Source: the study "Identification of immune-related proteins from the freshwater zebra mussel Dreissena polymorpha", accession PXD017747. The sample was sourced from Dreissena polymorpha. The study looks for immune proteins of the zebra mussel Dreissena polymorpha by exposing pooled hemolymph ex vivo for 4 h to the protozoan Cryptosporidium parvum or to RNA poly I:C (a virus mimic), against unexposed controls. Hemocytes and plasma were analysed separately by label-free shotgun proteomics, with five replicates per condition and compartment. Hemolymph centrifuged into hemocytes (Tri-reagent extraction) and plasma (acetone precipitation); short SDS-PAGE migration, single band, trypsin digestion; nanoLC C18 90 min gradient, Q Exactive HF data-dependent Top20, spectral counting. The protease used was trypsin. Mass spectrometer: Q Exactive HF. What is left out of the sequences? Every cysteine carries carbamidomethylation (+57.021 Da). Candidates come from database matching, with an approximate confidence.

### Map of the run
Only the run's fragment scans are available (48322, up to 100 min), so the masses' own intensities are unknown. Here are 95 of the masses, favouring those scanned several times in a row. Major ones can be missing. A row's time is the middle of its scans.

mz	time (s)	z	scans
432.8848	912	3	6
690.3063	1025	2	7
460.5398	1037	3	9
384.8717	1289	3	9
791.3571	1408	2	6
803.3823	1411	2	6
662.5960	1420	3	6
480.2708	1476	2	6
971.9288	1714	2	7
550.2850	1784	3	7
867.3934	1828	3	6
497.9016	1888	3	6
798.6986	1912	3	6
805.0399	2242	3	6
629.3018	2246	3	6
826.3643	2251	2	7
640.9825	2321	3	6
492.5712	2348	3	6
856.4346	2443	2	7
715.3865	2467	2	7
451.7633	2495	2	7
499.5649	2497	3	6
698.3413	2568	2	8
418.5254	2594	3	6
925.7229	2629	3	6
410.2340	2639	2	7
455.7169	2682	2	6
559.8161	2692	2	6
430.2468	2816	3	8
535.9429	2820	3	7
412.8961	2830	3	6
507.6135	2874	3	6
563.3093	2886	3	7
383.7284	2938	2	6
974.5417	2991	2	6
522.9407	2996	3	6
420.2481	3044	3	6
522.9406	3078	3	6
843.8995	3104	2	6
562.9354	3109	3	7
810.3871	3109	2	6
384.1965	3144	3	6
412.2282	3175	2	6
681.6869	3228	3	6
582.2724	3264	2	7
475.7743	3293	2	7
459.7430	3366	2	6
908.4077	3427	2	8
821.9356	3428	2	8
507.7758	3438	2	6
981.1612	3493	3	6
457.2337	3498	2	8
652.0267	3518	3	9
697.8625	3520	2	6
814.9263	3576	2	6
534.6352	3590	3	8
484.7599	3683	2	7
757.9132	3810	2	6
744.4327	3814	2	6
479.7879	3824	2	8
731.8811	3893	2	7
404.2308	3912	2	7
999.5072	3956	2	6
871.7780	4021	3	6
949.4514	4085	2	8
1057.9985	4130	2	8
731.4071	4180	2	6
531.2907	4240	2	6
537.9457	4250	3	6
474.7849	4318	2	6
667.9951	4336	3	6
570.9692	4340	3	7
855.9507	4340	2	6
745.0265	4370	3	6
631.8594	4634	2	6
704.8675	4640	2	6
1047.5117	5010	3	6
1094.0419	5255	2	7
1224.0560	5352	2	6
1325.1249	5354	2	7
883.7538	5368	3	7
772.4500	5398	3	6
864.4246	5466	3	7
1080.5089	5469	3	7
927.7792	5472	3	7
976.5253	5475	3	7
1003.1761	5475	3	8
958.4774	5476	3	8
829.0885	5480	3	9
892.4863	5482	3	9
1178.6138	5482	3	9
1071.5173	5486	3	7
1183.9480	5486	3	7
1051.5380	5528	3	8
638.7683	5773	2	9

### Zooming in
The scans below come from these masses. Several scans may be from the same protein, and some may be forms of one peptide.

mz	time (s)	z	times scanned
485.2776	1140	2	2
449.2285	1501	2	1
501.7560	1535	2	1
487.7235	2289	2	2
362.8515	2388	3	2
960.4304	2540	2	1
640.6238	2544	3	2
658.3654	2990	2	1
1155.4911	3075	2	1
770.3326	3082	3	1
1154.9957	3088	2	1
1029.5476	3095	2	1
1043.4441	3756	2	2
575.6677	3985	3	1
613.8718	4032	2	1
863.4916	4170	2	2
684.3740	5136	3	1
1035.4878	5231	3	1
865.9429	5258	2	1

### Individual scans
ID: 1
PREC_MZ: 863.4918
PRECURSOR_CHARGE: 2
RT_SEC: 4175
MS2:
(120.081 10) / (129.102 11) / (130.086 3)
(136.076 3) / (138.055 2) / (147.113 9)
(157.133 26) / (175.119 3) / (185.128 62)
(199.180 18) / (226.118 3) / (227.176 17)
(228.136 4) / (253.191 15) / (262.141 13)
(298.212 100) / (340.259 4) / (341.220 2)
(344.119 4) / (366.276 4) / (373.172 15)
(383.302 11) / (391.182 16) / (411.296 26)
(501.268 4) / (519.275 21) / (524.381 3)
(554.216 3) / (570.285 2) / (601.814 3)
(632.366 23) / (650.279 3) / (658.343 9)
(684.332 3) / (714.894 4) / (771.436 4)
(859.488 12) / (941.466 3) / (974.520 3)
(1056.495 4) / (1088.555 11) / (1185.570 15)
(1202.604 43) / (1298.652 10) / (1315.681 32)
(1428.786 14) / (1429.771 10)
Marked peaks:
mz,ion
147.11,y1
262.14,y2
391.18,y3
519.28,y4
632.37,y5
859.49,y7
974.52,y8
1088.56,y9
1202.60,y10
601.81,y10²⁺
1315.68,y11
658.34,y11²⁺
1428.79,y12
714.89,y12²⁺
771.44,y13²⁺
185.13,b2
298.21,b3
411.30,b4
524.38,b5
129.10,y1-H2O
130.09,y1-NH3
373.17,y3-H2O
501.27,y4-H2O
1185.57,y10-NH3
1298.65,y11-NH3
157.13,a2
383.30,a4
199.18,int. LL-CO
227.18,int. LL
228.14,int. LN
340.26,int. LLL
341.22,int. LLN
344.12,int. NNN(deam)
First choice: ALLLLNNN(deam)NILKEDK
Reliability: confident
Other contenders: none
Source protein: NTR domain-containing protein (DPMN_128611, A0A9D4JWL6)

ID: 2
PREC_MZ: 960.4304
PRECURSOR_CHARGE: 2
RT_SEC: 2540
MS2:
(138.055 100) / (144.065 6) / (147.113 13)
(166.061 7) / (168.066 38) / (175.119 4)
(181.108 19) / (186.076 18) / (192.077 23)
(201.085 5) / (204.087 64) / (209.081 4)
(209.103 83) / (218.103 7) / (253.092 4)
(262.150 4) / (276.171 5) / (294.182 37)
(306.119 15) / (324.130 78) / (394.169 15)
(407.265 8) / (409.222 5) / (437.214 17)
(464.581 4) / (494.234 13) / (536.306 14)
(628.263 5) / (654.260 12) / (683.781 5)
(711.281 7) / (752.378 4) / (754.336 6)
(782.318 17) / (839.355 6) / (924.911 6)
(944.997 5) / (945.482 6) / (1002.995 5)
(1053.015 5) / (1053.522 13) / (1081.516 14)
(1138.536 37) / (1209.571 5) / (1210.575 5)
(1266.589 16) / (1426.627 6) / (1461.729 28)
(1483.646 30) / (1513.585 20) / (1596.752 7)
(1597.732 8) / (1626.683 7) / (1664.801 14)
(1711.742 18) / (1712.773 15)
Marked peaks:
mz,ion
147.11,y1
294.18,y2
407.27,y3
536.31,y4
752.38,y6
1081.52,y10
1138.54,y11
1209.57,y12
1266.59,y13
1426.63,y14
1483.65,y15
1711.74,y17
924.91,y18²⁺
209.10,b2
324.13,b3
437.21,b4
494.23,b5
654.26,b6
711.28,b7
782.32,b8
839.36,b9
628.26,b14²⁺
1513.59,b16
1626.68,b17
276.17,y2-H2O
306.12,b3-H2O
683.78,b15-H2O²⁺
181.11,a2
253.09,int. HD
1210.58,y12 iso1
First choice: AHDLGCGAGGGTNSEEIFK
Reliability: confident
Other contenders: none
Source protein: NTR domain-containing protein (DPMN_128611, A0A9D4JWL6)

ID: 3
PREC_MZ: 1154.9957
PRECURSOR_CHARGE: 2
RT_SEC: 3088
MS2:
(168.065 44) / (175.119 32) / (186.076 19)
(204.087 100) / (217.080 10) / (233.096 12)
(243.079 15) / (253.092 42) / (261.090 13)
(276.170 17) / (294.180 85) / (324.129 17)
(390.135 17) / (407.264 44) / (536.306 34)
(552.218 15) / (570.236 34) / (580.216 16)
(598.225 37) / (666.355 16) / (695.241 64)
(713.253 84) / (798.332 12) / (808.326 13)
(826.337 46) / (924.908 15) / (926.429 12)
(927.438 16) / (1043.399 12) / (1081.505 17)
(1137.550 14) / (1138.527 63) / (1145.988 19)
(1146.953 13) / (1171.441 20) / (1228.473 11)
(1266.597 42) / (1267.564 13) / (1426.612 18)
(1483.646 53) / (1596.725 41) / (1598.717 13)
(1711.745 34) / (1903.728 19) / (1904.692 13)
Against scan 2, this peptide measures about 389.13 Da heavier. Recurring here: scan 2's y4, y10, y11, y13, y14, y15, y17 and y18²⁺. Shifted by that mass: that scan's b2 to 598.23 (b5 here), b3 to 713.25 (b6 here), b4 to 826.34 (b7 here), b6 to 1043.40 (b9 here), b8 to 1171.44 (b11 here).
Marked peaks:
mz,ion
294.18,y2
407.26,y3
536.31,y4
1081.51,y10
1138.53,y11
1266.60,y13
1426.61,y14
1483.65,y15
1596.73,y16
1711.75,y17
924.91,y18²⁺
261.09,b2
390.14,b3
598.23,b5
713.25,b6
826.34,b7
1043.40,b9
1171.44,b11
1228.47,b12
276.17,y2-H2O
243.08,b2-H2O
580.22,b5-H2O
695.24,b6-H2O
808.33,b7-H2O
233.10,a2
570.24,a5
1145.99,parent-H2O²⁺
217.08,int. SE
253.09,int. HD
324.13,int. AHD
First choice: EMEAHDLGCGAGGGTNSEEIFK
Reliability: confident
Other contenders: none
Source protein: NTR domain-containing protein (DPMN_128611, A0A9D4JWL6)

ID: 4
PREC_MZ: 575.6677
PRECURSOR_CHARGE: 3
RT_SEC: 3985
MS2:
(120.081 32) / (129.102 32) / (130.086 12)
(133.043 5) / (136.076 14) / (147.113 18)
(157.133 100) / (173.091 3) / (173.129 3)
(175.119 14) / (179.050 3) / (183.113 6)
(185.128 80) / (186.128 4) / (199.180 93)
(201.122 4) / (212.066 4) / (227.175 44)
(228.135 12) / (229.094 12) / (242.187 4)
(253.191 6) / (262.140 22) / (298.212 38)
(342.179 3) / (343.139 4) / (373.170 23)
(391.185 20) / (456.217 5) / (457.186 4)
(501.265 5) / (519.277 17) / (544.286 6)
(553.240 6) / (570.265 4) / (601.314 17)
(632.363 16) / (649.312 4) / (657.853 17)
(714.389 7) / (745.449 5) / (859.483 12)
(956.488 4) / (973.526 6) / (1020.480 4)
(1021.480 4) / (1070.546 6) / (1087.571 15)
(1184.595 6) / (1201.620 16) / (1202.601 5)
Compared with scan 1, this peptide measures about 0.99 Da lighter. The peaks in common include that scan's b2, b3, y1, y2, y3, y4, y5 and y7. Moved by the same mass, divided by the ion's charge: that scan's y8 to 973.53, y9 to 1087.57, y10 to 1201.62, y10²⁺ to 601.31, y11²⁺ to 657.85.
Marked peaks:
mz,ion
147.11,y1
262.14,y2
391.19,y3
519.28,y4
632.36,y5
745.45,y6
859.48,y7
973.53,y8
1087.57,y9
544.29,y9²⁺
1201.62,y10
601.31,y10²⁺
657.85,y11²⁺
714.39,y12²⁺
185.13,b2
298.21,b3
129.10,y1-H2O
130.09,y1-NH3
373.17,y3-H2O
501.27,y4-H2O
956.49,y8-NH3
1070.55,y9-NH3
1184.60,y10-NH3
157.13,a2
199.18,int. LL-CO
227.18,int. LL
228.14,int. LN
229.09,int. NN
242.19,int. LK
342.18,int. LNN
456.22,int. LNNN
First choice: ALLLLNNNNILKEDK
Reliability: confident
Other contenders: none
Source protein: NTR domain-containing protein (DPMN_128611, A0A9D4JWL6)

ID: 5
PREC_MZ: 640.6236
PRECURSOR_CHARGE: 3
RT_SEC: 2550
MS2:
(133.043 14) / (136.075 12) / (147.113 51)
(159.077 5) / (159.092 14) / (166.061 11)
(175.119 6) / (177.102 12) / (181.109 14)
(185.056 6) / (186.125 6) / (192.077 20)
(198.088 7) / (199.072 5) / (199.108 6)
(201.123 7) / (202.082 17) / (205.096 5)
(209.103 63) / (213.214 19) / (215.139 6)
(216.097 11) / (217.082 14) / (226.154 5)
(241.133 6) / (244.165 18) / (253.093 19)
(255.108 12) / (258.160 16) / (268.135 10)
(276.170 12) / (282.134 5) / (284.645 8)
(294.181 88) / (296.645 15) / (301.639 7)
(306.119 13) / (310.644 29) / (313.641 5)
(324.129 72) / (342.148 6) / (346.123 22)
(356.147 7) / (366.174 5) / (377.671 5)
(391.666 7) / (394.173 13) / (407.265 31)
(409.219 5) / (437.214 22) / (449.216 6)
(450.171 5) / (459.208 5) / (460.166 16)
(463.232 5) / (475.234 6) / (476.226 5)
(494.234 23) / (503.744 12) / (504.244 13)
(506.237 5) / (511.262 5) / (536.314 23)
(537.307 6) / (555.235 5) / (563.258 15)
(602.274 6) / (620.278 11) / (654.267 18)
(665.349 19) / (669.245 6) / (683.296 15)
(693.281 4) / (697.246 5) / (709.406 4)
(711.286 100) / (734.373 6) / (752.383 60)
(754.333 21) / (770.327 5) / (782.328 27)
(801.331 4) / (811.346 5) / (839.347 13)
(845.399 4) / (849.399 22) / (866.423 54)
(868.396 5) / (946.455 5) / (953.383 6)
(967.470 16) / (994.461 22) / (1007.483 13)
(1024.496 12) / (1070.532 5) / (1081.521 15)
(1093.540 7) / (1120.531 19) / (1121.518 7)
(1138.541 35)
The same neutral mass as scan 2, at another charge and at about the same time. The peaks in common include that scan's b9, y1, y2, y3, y4, y6, y10 and y11.
Marked peaks:
mz,ion
147.11,y1
294.18,y2
407.27,y3
536.31,y4
665.35,y5
752.38,y6
866.42,y7
967.47,y8
1024.50,y9
1081.52,y10
1138.54,y11
209.10,b2
324.13,b3
437.21,b4
494.23,b5
654.27,b6
711.29,b7
356.15,b7²⁺
782.33,b8
391.67,b8²⁺
839.35,b9
953.38,b11
276.17,y2-H2O
734.37,y6-H2O
849.40,y7-NH3
475.23,y8-H2O²⁺
503.74,y9-H2O²⁺
504.24,y9-NH3²⁺
1120.53,y11-H2O
1121.52,y11-NH3
306.12,b3-H2O
476.23,b5-H2O
693.28,b7-H2O
181.11,a2
409.22,a4
683.30,a7
754.33,a8
811.35,a9
159.08,int. GT
198.09,int. TN-H2O
199.07,int. SE-H2O
202.08,int. NS
216.10,int. TN
217.08,int. SE
253.09,int. HD
346.12,int. SEE
366.17,int. HDL
459.21,int. SEEI
460.17,int. NSEE
133.04,Imm-C(cam)
First choice: AHDLGCGAGGGTNSEEIFK
Reliability: confident
Other contenders: none
Source protein: NTR domain-containing protein (DPMN_128611, A0A9D4JWL6)

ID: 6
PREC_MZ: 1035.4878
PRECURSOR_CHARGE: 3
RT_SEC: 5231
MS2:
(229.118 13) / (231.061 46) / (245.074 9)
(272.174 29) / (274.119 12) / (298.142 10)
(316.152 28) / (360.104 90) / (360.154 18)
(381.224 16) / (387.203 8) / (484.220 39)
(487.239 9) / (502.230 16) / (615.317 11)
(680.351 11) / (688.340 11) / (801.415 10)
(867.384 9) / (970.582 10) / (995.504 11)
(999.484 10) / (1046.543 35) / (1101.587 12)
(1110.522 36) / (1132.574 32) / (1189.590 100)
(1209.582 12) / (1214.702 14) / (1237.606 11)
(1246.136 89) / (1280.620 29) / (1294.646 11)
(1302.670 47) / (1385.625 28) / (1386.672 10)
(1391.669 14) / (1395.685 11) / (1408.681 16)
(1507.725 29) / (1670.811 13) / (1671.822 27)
Marked peaks:
mz,ion
381.22,y3
680.35,y6
1110.52,y10
1209.58,y11
1280.62,y12
1408.68,y13
1670.81,y15
231.06,b2
360.10,b3
298.14,int. DIS-H2O
316.15,int. DIS
360.15,int. PFD
1671.82,y15 iso1
First choice: DDEICPFDISQIYVQAVDSDIANNPHK picked at isotope +1
Reliability: probable
Other contenders: none
Source protein: NTR domain-containing protein (DPMN_128611, A0A9D4JWL6)

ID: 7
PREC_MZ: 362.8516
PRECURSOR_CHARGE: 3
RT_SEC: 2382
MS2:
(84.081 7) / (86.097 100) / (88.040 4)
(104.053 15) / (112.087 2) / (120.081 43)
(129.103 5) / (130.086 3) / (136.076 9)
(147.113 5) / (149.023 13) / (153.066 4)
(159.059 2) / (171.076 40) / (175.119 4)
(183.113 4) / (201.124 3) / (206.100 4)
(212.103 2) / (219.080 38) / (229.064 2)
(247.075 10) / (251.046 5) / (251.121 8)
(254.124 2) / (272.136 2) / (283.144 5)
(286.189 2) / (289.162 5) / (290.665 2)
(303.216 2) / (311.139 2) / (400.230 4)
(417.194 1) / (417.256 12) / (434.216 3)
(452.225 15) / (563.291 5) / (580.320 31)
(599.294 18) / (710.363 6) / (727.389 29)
Marked peaks:
mz,ion
147.11,y1
303.22,y2
417.26,y3
580.32,y4
290.67,y4²⁺
727.39,y5
129.10,y1-H2O
130.09,y1-NH3
286.19,y2-NH3
400.23,y3-NH3
563.29,y4-NH3
710.36,y5-NH3
201.12,a2
219.08,int. DM-CO
247.08,int. DM
283.14,int. FY-CO
311.14,int. FY
434.22,int. YNR
84.08,Imm-K-NH3
86.10,Imm-L/I
88.04,Imm-D
104.05,Imm-M
112.09,Imm-R-NH3
120.08,Imm-F
136.08,Imm-Y
First choice: IDMFYNRK
Reliability: confident
Other contenders: none
Source protein: NTR domain-containing protein (DPMN_128611, A0A9D4JWL6)

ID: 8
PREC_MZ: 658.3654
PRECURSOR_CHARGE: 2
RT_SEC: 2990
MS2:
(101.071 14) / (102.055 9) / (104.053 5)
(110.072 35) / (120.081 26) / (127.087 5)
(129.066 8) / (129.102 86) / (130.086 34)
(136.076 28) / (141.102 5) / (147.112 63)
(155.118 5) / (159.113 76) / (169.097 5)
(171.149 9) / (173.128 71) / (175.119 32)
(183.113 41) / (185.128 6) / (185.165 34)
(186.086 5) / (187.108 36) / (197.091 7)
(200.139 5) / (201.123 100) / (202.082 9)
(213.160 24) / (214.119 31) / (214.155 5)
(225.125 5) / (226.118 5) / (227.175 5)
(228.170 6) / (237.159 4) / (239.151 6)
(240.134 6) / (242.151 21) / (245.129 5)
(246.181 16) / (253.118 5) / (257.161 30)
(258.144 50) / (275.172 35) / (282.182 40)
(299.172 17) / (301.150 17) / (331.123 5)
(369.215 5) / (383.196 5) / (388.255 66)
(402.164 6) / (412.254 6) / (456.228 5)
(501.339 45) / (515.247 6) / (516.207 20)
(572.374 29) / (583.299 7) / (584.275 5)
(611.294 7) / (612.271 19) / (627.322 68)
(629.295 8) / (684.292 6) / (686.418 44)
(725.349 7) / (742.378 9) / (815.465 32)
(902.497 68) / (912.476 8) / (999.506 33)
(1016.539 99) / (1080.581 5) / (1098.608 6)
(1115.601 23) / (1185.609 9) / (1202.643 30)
Marked peaks:
mz,ion
147.11,y1
275.17,y2
388.26,y3
501.34,y4
572.37,y5
686.42,y6
815.47,y7
902.50,y8
1016.54,y9
1115.60,y10
1202.64,y11
201.12,b2
129.10,y1-H2O
130.09,y1-NH3
257.16,y2-H2O
258.14,y2-NH3
999.51,y9-NH3
1185.61,y11-NH3
183.11,b2-H2O
282.18,b3-H2O
173.13,a2
159.11,int. SV-CO
169.10,int. SV-H2O
185.13,int. AL
186.09,int. NA
187.11,int. SV
202.08,int. NS
214.12,int. VN
214.16,int. LQ-CO
227.18,int. LL
242.15,int. LQ
299.17,int. NAL
301.15,int. SVN
331.12,int. NSE
402.16,int. SENA
412.25,int. NALL
101.07,Imm-Q
102.06,Imm-E
First choice: ISVNSENALLQK
Reliability: confident
Other contenders: none
Source protein: NTR domain-containing protein (DPMN_128611, A0A9D4JWL6)

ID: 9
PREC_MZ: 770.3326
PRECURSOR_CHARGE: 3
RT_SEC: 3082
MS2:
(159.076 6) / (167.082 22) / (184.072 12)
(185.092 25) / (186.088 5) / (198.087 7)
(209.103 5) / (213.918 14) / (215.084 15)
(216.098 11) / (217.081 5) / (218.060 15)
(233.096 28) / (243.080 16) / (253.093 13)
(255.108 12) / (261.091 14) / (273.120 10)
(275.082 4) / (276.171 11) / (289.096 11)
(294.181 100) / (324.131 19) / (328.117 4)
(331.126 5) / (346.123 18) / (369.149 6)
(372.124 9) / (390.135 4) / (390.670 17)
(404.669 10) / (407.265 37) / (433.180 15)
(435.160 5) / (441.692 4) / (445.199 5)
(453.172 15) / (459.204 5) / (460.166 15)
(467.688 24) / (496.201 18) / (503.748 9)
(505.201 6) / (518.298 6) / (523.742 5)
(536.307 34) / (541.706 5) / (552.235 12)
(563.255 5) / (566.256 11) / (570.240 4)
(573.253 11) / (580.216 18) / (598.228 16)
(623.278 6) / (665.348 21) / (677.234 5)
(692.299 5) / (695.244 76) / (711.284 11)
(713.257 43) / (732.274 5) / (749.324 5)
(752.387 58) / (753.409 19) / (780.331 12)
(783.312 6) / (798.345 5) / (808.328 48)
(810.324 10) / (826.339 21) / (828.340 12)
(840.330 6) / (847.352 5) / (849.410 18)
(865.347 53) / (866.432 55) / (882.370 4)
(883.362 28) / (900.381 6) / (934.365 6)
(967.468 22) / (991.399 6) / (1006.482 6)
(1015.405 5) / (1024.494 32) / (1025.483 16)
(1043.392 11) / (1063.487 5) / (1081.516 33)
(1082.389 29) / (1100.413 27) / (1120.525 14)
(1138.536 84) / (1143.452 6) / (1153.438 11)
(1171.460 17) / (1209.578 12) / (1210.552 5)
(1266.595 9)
The same neutral mass as scan 3, in a different charge state and at about the same time. Recurring here: scan 3's b9, b11, y2, y3, y4, y10, y11 and y13.
Marked peaks:
mz,ion
294.18,y2
407.27,y3
536.31,y4
665.35,y5
752.39,y6
866.43,y7
967.47,y8
1024.49,y9
1081.52,y10
1138.54,y11
1209.58,y12
1266.60,y13
261.09,b2
390.14,b3
598.23,b5
713.26,b6
826.34,b7
883.36,b8
1043.39,b9
1100.41,b10
1171.46,b11
276.17,y2-H2O
518.30,y4-H2O
1006.48,y9-H2O
503.75,y9-H2O²⁺
1120.53,y11-H2O
243.08,b2-H2O
372.12,b3-H2O
580.22,b5-H2O
695.24,b6-H2O
808.33,b7-H2O
404.67,b7-H2O²⁺
865.35,b8-H2O
433.18,b8-H2O²⁺
541.71,b10-H2O²⁺
1153.44,b11-H2O
233.10,a2
798.35,a7
1143.45,a11
159.08,int. GT
186.09,int. GAG
198.09,int. TN-H2O
209.10,int. AH
216.10,int. TN
217.08,int. SE
218.06,int. GC
253.09,int. HD
255.11,int. GTN-H2O
273.12,int. GTN
275.08,int. GCG
289.10,int. CGA
324.13,int. AHD
328.12,int. SEE-H2O
331.13,int. NSE
346.12,int. SEE
453.17,int. EAHD
460.17,int. NSEE
First choice: EMEAHDLGCGAGGGTNSEEIFK
Reliability: confident
Other contenders: none
Source protein: NTR domain-containing protein (DPMN_128611, A0A9D4JWL6)

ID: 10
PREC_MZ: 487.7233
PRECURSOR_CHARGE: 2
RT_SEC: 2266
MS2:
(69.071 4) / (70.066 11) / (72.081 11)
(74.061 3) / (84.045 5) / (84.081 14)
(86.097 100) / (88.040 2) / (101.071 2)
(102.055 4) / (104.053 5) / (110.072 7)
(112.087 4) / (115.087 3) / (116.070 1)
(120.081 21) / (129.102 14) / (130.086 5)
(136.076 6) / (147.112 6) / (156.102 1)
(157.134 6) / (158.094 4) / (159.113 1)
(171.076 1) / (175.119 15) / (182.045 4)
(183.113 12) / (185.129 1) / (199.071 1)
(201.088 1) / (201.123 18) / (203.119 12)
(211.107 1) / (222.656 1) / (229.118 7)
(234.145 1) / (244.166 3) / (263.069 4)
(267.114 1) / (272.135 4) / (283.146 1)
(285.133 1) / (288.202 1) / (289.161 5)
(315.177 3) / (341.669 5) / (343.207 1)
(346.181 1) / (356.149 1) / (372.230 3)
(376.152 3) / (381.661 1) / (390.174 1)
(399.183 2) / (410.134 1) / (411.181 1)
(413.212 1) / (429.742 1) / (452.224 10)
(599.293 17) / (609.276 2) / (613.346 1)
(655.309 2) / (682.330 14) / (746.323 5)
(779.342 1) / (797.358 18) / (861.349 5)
Marked peaks:
mz,ion
175.12,y1
289.16,y2
452.22,y3
599.29,y4
746.32,y5
861.35,y6
229.12,b2
376.15,b3
158.09,y1-NH3
272.14,y2-NH3
682.33,y5-CH4SO
797.36,y6-CH4SO
211.11,b2-H2O
201.12,a2
263.07,int. DM(ox)
410.13,int. DM(ox)F
86.10,Imm-L/I
88.04,Imm-D
104.05,Imm-M
112.09,Imm-R-NH3
120.08,Imm-F
136.08,Imm-Y
First choice: IDM(ox)FYNR
Reliability: confident
Other contenders: none
Source protein: NTR domain-containing protein (DPMN_128611, A0A9D4JWL6)

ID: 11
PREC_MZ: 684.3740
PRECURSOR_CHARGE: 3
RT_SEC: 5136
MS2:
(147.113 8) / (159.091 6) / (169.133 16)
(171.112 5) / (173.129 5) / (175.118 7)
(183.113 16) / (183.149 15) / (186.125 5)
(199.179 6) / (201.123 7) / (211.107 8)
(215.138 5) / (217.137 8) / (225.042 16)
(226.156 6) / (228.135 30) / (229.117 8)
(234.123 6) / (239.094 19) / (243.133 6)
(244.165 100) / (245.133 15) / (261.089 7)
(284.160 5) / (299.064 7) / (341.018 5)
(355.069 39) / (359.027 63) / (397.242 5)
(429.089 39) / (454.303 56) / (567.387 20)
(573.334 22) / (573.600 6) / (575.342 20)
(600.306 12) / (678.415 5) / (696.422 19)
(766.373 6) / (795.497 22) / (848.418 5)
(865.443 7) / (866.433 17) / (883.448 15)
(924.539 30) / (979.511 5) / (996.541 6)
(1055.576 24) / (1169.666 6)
Marked peaks: -
First choice: no confident match

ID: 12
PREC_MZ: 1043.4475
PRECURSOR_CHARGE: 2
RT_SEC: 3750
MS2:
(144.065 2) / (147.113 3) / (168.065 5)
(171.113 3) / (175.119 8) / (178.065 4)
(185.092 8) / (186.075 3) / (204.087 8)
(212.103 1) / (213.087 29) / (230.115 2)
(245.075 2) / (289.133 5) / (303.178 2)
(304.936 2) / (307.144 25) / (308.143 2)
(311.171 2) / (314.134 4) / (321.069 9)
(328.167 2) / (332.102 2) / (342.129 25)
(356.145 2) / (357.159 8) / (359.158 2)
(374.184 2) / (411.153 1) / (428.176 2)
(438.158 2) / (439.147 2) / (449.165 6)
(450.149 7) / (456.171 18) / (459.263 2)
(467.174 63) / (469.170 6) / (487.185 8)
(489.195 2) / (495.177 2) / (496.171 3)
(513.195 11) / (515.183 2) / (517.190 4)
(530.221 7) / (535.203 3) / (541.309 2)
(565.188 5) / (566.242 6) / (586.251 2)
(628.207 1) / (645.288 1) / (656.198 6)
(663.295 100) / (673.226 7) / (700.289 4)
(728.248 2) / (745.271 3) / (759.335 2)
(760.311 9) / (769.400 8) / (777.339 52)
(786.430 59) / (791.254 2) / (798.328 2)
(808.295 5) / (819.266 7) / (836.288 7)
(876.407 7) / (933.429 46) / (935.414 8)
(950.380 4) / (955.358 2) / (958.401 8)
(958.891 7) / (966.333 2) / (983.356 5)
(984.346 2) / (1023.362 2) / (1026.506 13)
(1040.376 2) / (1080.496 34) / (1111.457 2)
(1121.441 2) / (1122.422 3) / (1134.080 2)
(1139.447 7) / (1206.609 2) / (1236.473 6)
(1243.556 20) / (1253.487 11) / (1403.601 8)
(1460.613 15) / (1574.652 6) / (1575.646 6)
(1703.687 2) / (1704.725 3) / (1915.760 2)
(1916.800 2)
Marked peaks:
mz,ion
147.11,y1
307.14,y2
467.17,y3
566.24,y4
663.30,y5
777.34,y6
876.41,y7
933.43,y8
1080.50,y9
1243.56,y10
1403.60,y11
1460.61,y12
1574.65,y13
1703.69,y14
171.11,b2
289.13,y2-H2O
449.17,y3-H2O
450.15,y3-NH3
760.31,y6-NH3
185.09,int. PD-CO
212.10,int. NP
213.09,int. PD
245.08,int. DE
311.17,int. VNP
321.07,int. CC
332.10,int. NGC
342.13,int. PDE
357.16,int. PVC
456.17,int. PDEN
513.20,int. PDENG
517.19,int. PVCC
673.23,int. PDENGC
1575.65,y13 iso1
First choice: AVPDENGCYFGVNPVCCK
Reliability: confident
Other contenders: none
Source protein: NTR domain-containing protein (DPMN_128611, A0A9D4JWL6)

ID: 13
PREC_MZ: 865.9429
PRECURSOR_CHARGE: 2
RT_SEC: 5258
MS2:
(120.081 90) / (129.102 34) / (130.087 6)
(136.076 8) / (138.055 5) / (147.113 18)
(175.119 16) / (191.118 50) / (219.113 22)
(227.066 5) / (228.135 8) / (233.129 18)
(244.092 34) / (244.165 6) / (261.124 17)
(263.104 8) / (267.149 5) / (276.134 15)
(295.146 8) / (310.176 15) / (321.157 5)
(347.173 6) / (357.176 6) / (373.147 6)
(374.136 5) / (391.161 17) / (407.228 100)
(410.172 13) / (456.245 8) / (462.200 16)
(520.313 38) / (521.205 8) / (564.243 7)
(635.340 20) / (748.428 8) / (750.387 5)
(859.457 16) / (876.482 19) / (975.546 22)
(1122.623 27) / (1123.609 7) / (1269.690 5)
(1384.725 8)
Marked peaks:
mz,ion
147.11,y1
310.18,y2
407.23,y3
520.31,y4
635.34,y5
748.43,y6
876.48,y7
975.55,y8
1122.62,y9
1269.69,y10
1384.73,y11
219.11,b2
347.17,b3
462.20,b4
129.10,y1-H2O
130.09,y1-NH3
859.46,y7-NH3
191.12,a2
228.14,int. VQ
233.13,int. PY-CO
244.09,int. QD
261.12,int. PY
263.10,int. DF
267.15,int. FF-CO
276.13,int. FQ
295.15,int. FF
357.18,int. QLD
391.16,int. FQD
410.17,int. DFF
456.25,int. VQLD
120.08,Imm-F
136.08,Imm-Y
First choice: AFQDFFVQLDLPYK
Reliability: confident
Other contenders: none
Source protein: NTR domain-containing protein (DPMN_128611, A0A9D4JWL6)

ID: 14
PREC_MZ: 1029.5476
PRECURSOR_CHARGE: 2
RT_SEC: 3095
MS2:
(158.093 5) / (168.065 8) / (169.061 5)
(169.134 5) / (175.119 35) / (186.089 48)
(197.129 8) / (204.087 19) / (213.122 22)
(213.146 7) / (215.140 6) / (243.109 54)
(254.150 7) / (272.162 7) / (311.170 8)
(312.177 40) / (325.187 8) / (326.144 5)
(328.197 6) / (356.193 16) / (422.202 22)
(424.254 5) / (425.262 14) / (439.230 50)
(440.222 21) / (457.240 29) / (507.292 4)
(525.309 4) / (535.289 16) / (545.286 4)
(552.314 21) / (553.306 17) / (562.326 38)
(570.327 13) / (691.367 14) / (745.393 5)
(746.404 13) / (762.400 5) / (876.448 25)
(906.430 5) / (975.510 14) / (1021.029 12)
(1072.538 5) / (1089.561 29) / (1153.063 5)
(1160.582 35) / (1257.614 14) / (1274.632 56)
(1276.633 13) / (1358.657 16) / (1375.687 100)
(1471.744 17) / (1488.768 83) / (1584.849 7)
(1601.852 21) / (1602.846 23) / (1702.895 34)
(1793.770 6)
Marked peaks:
mz,ion
175.12,y1
312.18,y2
425.26,y3
562.33,y4
691.37,y5
762.40,y6
876.45,y7
975.51,y8
1089.56,y9
545.29,y9²⁺
1160.58,y10
1274.63,y11
1375.69,y12
1488.77,y13
1601.85,y14
1702.90,y15
186.09,b2
243.11,b3
356.19,b4
457.24,b5
570.33,b6
1072.54,y9-NH3
1257.61,y11-NH3
1358.66,y12-NH3
1471.74,y13-NH3
1584.85,y14-NH3
169.06,b2-NH3
439.23,b5-H2O
440.22,b5-NH3
552.31,b6-H2O
553.31,b6-NH3
158.09,a2
328.20,a4
1021.03,parent-NH3²⁺
197.13,int. LT-H2O
215.14,int. LT
254.15,int. GLT-H2O
272.16,int. GLT
1602.85,y14 iso1
First choice: NAGLTILTNANVNAEHIHR
Reliability: confident
Other contenders: none
Source protein: NTR domain-containing protein (DPMN_128611, A0A9D4JWL6)

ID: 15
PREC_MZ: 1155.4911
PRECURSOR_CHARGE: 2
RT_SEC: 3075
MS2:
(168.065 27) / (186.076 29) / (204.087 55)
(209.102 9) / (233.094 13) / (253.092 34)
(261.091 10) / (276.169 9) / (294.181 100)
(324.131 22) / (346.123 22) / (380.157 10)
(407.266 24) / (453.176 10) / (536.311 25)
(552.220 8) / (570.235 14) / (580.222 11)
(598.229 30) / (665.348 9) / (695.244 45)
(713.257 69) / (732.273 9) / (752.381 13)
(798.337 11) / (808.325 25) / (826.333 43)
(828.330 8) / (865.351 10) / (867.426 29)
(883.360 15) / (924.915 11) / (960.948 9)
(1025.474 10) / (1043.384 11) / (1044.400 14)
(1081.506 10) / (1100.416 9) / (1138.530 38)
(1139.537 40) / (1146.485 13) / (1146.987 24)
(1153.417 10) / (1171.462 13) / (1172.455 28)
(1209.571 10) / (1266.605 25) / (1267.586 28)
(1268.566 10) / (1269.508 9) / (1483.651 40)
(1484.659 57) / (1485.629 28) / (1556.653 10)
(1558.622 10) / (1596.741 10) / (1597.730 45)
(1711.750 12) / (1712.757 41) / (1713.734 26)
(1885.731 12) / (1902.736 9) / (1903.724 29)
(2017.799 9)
Marked peaks:
mz,ion
294.18,y2
407.27,y3
536.31,y4
665.35,y5
752.38,y6
1081.51,y10
1138.53,y11
1209.57,y12
1266.61,y13
1483.65,y15
1596.74,y16
1711.75,y17
924.92,y18²⁺
261.09,b2
598.23,b5
713.26,b6
826.33,b7
883.36,b8
1043.38,b9
1100.42,b10
1171.46,b11
1902.74,b19
276.17,y2-H2O
580.22,b5-H2O
695.24,b6-H2O
808.33,b7-H2O
865.35,b8-H2O
1153.42,b11-H2O
1885.73,b19-NH3
233.09,a2
570.24,a5
1146.49,parent-NH3²⁺
209.10,int. AH
253.09,int. HD
324.13,int. AHD
346.12,int. SEE
453.18,int. EAHD
1139.54,y11 iso1
1146.99,parent-NH3²⁺ iso1
1484.66,y15 iso1
1712.76,y17 iso1
1903.72,b19 iso1
First choice: EMEAHDLGCGAGGGTNSEEIFK picked at isotope +1
Reliability: probable
Other contenders: none
Source protein: NTR domain-containing protein (DPMN_128611, A0A9D4JWL6)

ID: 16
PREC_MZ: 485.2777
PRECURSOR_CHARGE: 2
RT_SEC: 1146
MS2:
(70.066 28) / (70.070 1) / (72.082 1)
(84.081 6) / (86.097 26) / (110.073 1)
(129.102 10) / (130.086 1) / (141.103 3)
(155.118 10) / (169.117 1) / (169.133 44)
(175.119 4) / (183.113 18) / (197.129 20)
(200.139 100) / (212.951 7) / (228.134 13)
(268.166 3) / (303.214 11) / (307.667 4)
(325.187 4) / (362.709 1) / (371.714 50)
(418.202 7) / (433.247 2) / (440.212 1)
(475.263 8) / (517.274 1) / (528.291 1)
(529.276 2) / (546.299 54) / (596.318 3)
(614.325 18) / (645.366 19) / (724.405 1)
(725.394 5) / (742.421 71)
Marked peaks:
mz,ion
303.21,y2
475.26,y4
546.30,y5
645.37,y6
742.42,y7
371.71,y7²⁺
228.13,b2
325.19,b3
129.10,y1-H2O
130.09,y1-NH3
528.29,y5-H2O
529.28,y5-NH3
724.41,y7-H2O
725.39,y7-NH3
362.71,y7-H2O²⁺
200.14,a2
169.13,int. PV-CO
197.13,int. PV
268.17,int. PVA
440.21,int. PVAGD
596.32,int. PVAGDR
70.07,Imm-P
72.08,Imm-V
84.08,Imm-K-NH3
86.10,Imm-L/I
First choice: NLPVAGDRK
Reliability: confident
Other contenders: none
Source protein: NTR domain-containing protein (DPMN_128611, A0A9D4JWL6)

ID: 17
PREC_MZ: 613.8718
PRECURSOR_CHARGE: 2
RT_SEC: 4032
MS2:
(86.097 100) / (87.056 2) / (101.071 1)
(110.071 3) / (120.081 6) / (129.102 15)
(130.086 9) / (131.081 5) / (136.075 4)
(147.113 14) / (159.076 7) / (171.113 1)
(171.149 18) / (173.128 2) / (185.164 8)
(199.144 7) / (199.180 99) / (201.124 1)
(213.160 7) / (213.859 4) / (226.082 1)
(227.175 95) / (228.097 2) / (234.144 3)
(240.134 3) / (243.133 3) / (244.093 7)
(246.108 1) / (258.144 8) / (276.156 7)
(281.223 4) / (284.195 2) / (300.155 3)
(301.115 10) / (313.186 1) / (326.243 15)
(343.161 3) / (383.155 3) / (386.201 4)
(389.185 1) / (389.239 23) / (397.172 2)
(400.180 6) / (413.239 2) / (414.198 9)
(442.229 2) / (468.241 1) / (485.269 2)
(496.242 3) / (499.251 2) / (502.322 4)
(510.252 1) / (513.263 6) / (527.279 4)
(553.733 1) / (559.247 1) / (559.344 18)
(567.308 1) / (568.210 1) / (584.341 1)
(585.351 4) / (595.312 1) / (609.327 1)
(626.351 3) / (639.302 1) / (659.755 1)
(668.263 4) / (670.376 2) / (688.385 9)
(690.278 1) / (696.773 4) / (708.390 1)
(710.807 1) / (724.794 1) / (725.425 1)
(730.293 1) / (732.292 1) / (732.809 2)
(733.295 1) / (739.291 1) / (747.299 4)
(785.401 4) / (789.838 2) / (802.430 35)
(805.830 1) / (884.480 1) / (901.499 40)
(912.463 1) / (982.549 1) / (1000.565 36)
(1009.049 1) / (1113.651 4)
Marked peaks:
mz,ion
147.11,y1
276.16,y2
389.24,y3
502.32,y4
559.34,y5
688.39,y6
802.43,y7
901.50,y8
1000.57,y9
1113.65,y10
227.18,b2
326.24,b3
725.43,b7
129.10,y1-H2O
130.09,y1-NH3
258.14,y2-H2O
670.38,y6-H2O
785.40,y7-NH3
884.48,y8-NH3
982.55,y9-H2O
708.39,b7-NH3
199.18,a2
171.11,int. GI
171.15,int. VV-CO
185.16,int. LV-CO
199.14,int. VV
213.16,int. LV
226.08,int. NE-H2O
243.13,int. LE
244.09,int. NE
284.20,int. GIL
300.16,int. EGI
301.12,int. NEG
313.19,int. VVN
343.16,int. VNE
400.18,int. VNEG
413.24,int. EGIL
414.20,int. NEGI
442.23,int. VVNE
86.10,Imm-L/I
87.06,Imm-N
First choice: LLVVNEGILEK
Reliability: confident
Other contenders: none
Source protein: NTR domain-containing protein (DPMN_128611, A0A9D4JWL6)

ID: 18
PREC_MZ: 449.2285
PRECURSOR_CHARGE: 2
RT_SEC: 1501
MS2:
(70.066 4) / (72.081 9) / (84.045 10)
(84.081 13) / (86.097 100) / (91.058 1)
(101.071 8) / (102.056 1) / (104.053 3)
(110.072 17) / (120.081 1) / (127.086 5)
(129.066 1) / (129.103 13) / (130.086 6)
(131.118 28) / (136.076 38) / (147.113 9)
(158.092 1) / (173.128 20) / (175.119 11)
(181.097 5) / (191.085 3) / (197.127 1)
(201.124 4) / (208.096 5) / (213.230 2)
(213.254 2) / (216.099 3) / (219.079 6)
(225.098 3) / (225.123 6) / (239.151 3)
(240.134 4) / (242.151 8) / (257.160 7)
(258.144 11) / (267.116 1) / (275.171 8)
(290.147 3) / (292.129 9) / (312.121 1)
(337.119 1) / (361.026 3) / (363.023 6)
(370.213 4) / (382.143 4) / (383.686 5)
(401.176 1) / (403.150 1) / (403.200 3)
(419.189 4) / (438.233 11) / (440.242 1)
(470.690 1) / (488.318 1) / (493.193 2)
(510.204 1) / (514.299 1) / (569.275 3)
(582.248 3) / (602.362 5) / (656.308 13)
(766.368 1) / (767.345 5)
Marked peaks:
mz,ion
147.11,y1
275.17,y2
438.23,y3
569.28,y4
656.31,y5
242.15,b2
129.10,y1-H2O
130.09,y1-NH3
257.16,y2-H2O
258.14,y2-NH3
767.35,y6-NH3
383.69,y6-H2O²⁺
225.12,b2-NH3
191.09,int. SM-CO
216.10,int. QS
219.08,int. SM
292.13,int. YQ
382.14,int. SMY
510.20,int. QSMY
84.05,Imm-Q-NH3
84.08,Imm-K-NH3
86.10,Imm-L/I
101.07,Imm-Q
104.05,Imm-M
136.08,Imm-Y
First choice: LQSMYQK
Reliability: confident
Other contenders: none
Source protein: NTR domain-containing protein (DPMN_128611, A0A9D4JWL6)

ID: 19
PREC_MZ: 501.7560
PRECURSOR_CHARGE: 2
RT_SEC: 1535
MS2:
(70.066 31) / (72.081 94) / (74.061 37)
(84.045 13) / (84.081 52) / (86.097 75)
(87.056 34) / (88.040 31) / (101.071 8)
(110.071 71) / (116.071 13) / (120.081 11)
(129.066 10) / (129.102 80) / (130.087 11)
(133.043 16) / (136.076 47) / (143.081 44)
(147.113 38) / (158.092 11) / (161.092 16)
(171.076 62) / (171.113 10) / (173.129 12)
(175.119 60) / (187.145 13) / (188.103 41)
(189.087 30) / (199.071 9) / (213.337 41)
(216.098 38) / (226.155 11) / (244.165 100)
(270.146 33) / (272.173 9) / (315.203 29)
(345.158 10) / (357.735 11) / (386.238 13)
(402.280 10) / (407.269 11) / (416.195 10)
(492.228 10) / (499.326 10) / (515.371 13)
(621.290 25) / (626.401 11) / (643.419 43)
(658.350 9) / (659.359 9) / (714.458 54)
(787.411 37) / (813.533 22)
Marked peaks:
mz,ion
147.11,y1
244.17,y2
315.20,y3
386.24,y4
499.33,y5
659.36,y6
787.41,y8
216.10,b2
129.10,y1-H2O
130.09,y1-NH3
226.16,y2-H2O
199.07,b2-NH3
87.06,a1
188.10,a2
345.16,int. ACI
416.20,int. ACIA
70.07,Imm-P
74.06,Imm-T
84.08,Imm-K-NH3
86.10,Imm-L/I
133.04,Imm-C(cam)
First choice: NTGACIAAPK
Reliability: confident
Other contenders: none
Source protein: NTR domain-containing protein (DPMN_128611, A0A9D4JWL6)

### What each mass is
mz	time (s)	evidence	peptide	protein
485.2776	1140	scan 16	NLPVAGDRK	NTR domain-containing protein (A0A9D4JWL6)
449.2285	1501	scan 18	LQSMYQK	NTR domain-containing protein (A0A9D4JWL6)
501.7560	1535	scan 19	NTGACIAAPK	NTR domain-containing protein (A0A9D4JWL6)
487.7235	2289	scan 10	IDM(ox)FYNR	NTR domain-containing protein (A0A9D4JWL6)
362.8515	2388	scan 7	IDMFYNRK	NTR domain-containing protein (A0A9D4JWL6)
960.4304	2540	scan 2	AHDLGCGAGGGTNSEEIFK	NTR domain-containing protein (A0A9D4JWL6)
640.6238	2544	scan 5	AHDLGCGAGGGTNSEEIFK	NTR domain-containing protein (A0A9D4JWL6)
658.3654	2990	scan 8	ISVNSENALLQK	NTR domain-containing protein (A0A9D4JWL6)
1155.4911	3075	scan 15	EMEAHDLGCGAGGGTNSEEIFK picked at isotope +1	NTR domain-containing protein (A0A9D4JWL6)
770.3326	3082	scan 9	EMEAHDLGCGAGGGTNSEEIFK	NTR domain-containing protein (A0A9D4JWL6)
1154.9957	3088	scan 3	EMEAHDLGCGAGGGTNSEEIFK	NTR domain-containing protein (A0A9D4JWL6)
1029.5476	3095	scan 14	NAGLTILTNANVNAEHIHR	NTR domain-containing protein (A0A9D4JWL6)
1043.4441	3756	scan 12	AVPDENGCYFGVNPVCCK	NTR domain-containing protein (A0A9D4JWL6)
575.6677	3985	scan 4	ALLLLNNNNILKEDK	NTR domain-containing protein (A0A9D4JWL6)
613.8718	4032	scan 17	LLVVNEGILEK	NTR domain-containing protein (A0A9D4JWL6)
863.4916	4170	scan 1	ALLLLNNN(deam)NILKEDK	NTR domain-containing protein (A0A9D4JWL6)
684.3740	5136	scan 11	unlabelled	-
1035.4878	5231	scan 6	DDEICPFDISQIYVQAVDSDIANNPHK picked at isotope +1	NTR domain-containing protein (A0A9D4JWL6)
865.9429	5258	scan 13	AFQDFFVQLDLPYK	NTR domain-containing protein (A0A9D4JWL6)

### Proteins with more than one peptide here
- Scans 1, 2, 3, 4, 5, 6, 7, 8, 9, 10, 12, 13, 14, 15, 16, 17, 18 and 19: 14 peptides of NTR domain-containing protein (DPMN_128611, A0A9D4JWL6). These scans cover residues 59-73, 77-117, 131-148, 293-302, 306-319, 412-422, 550-556, 806-817, 821-829, 844-851 and 854-880 of its 1228 residues.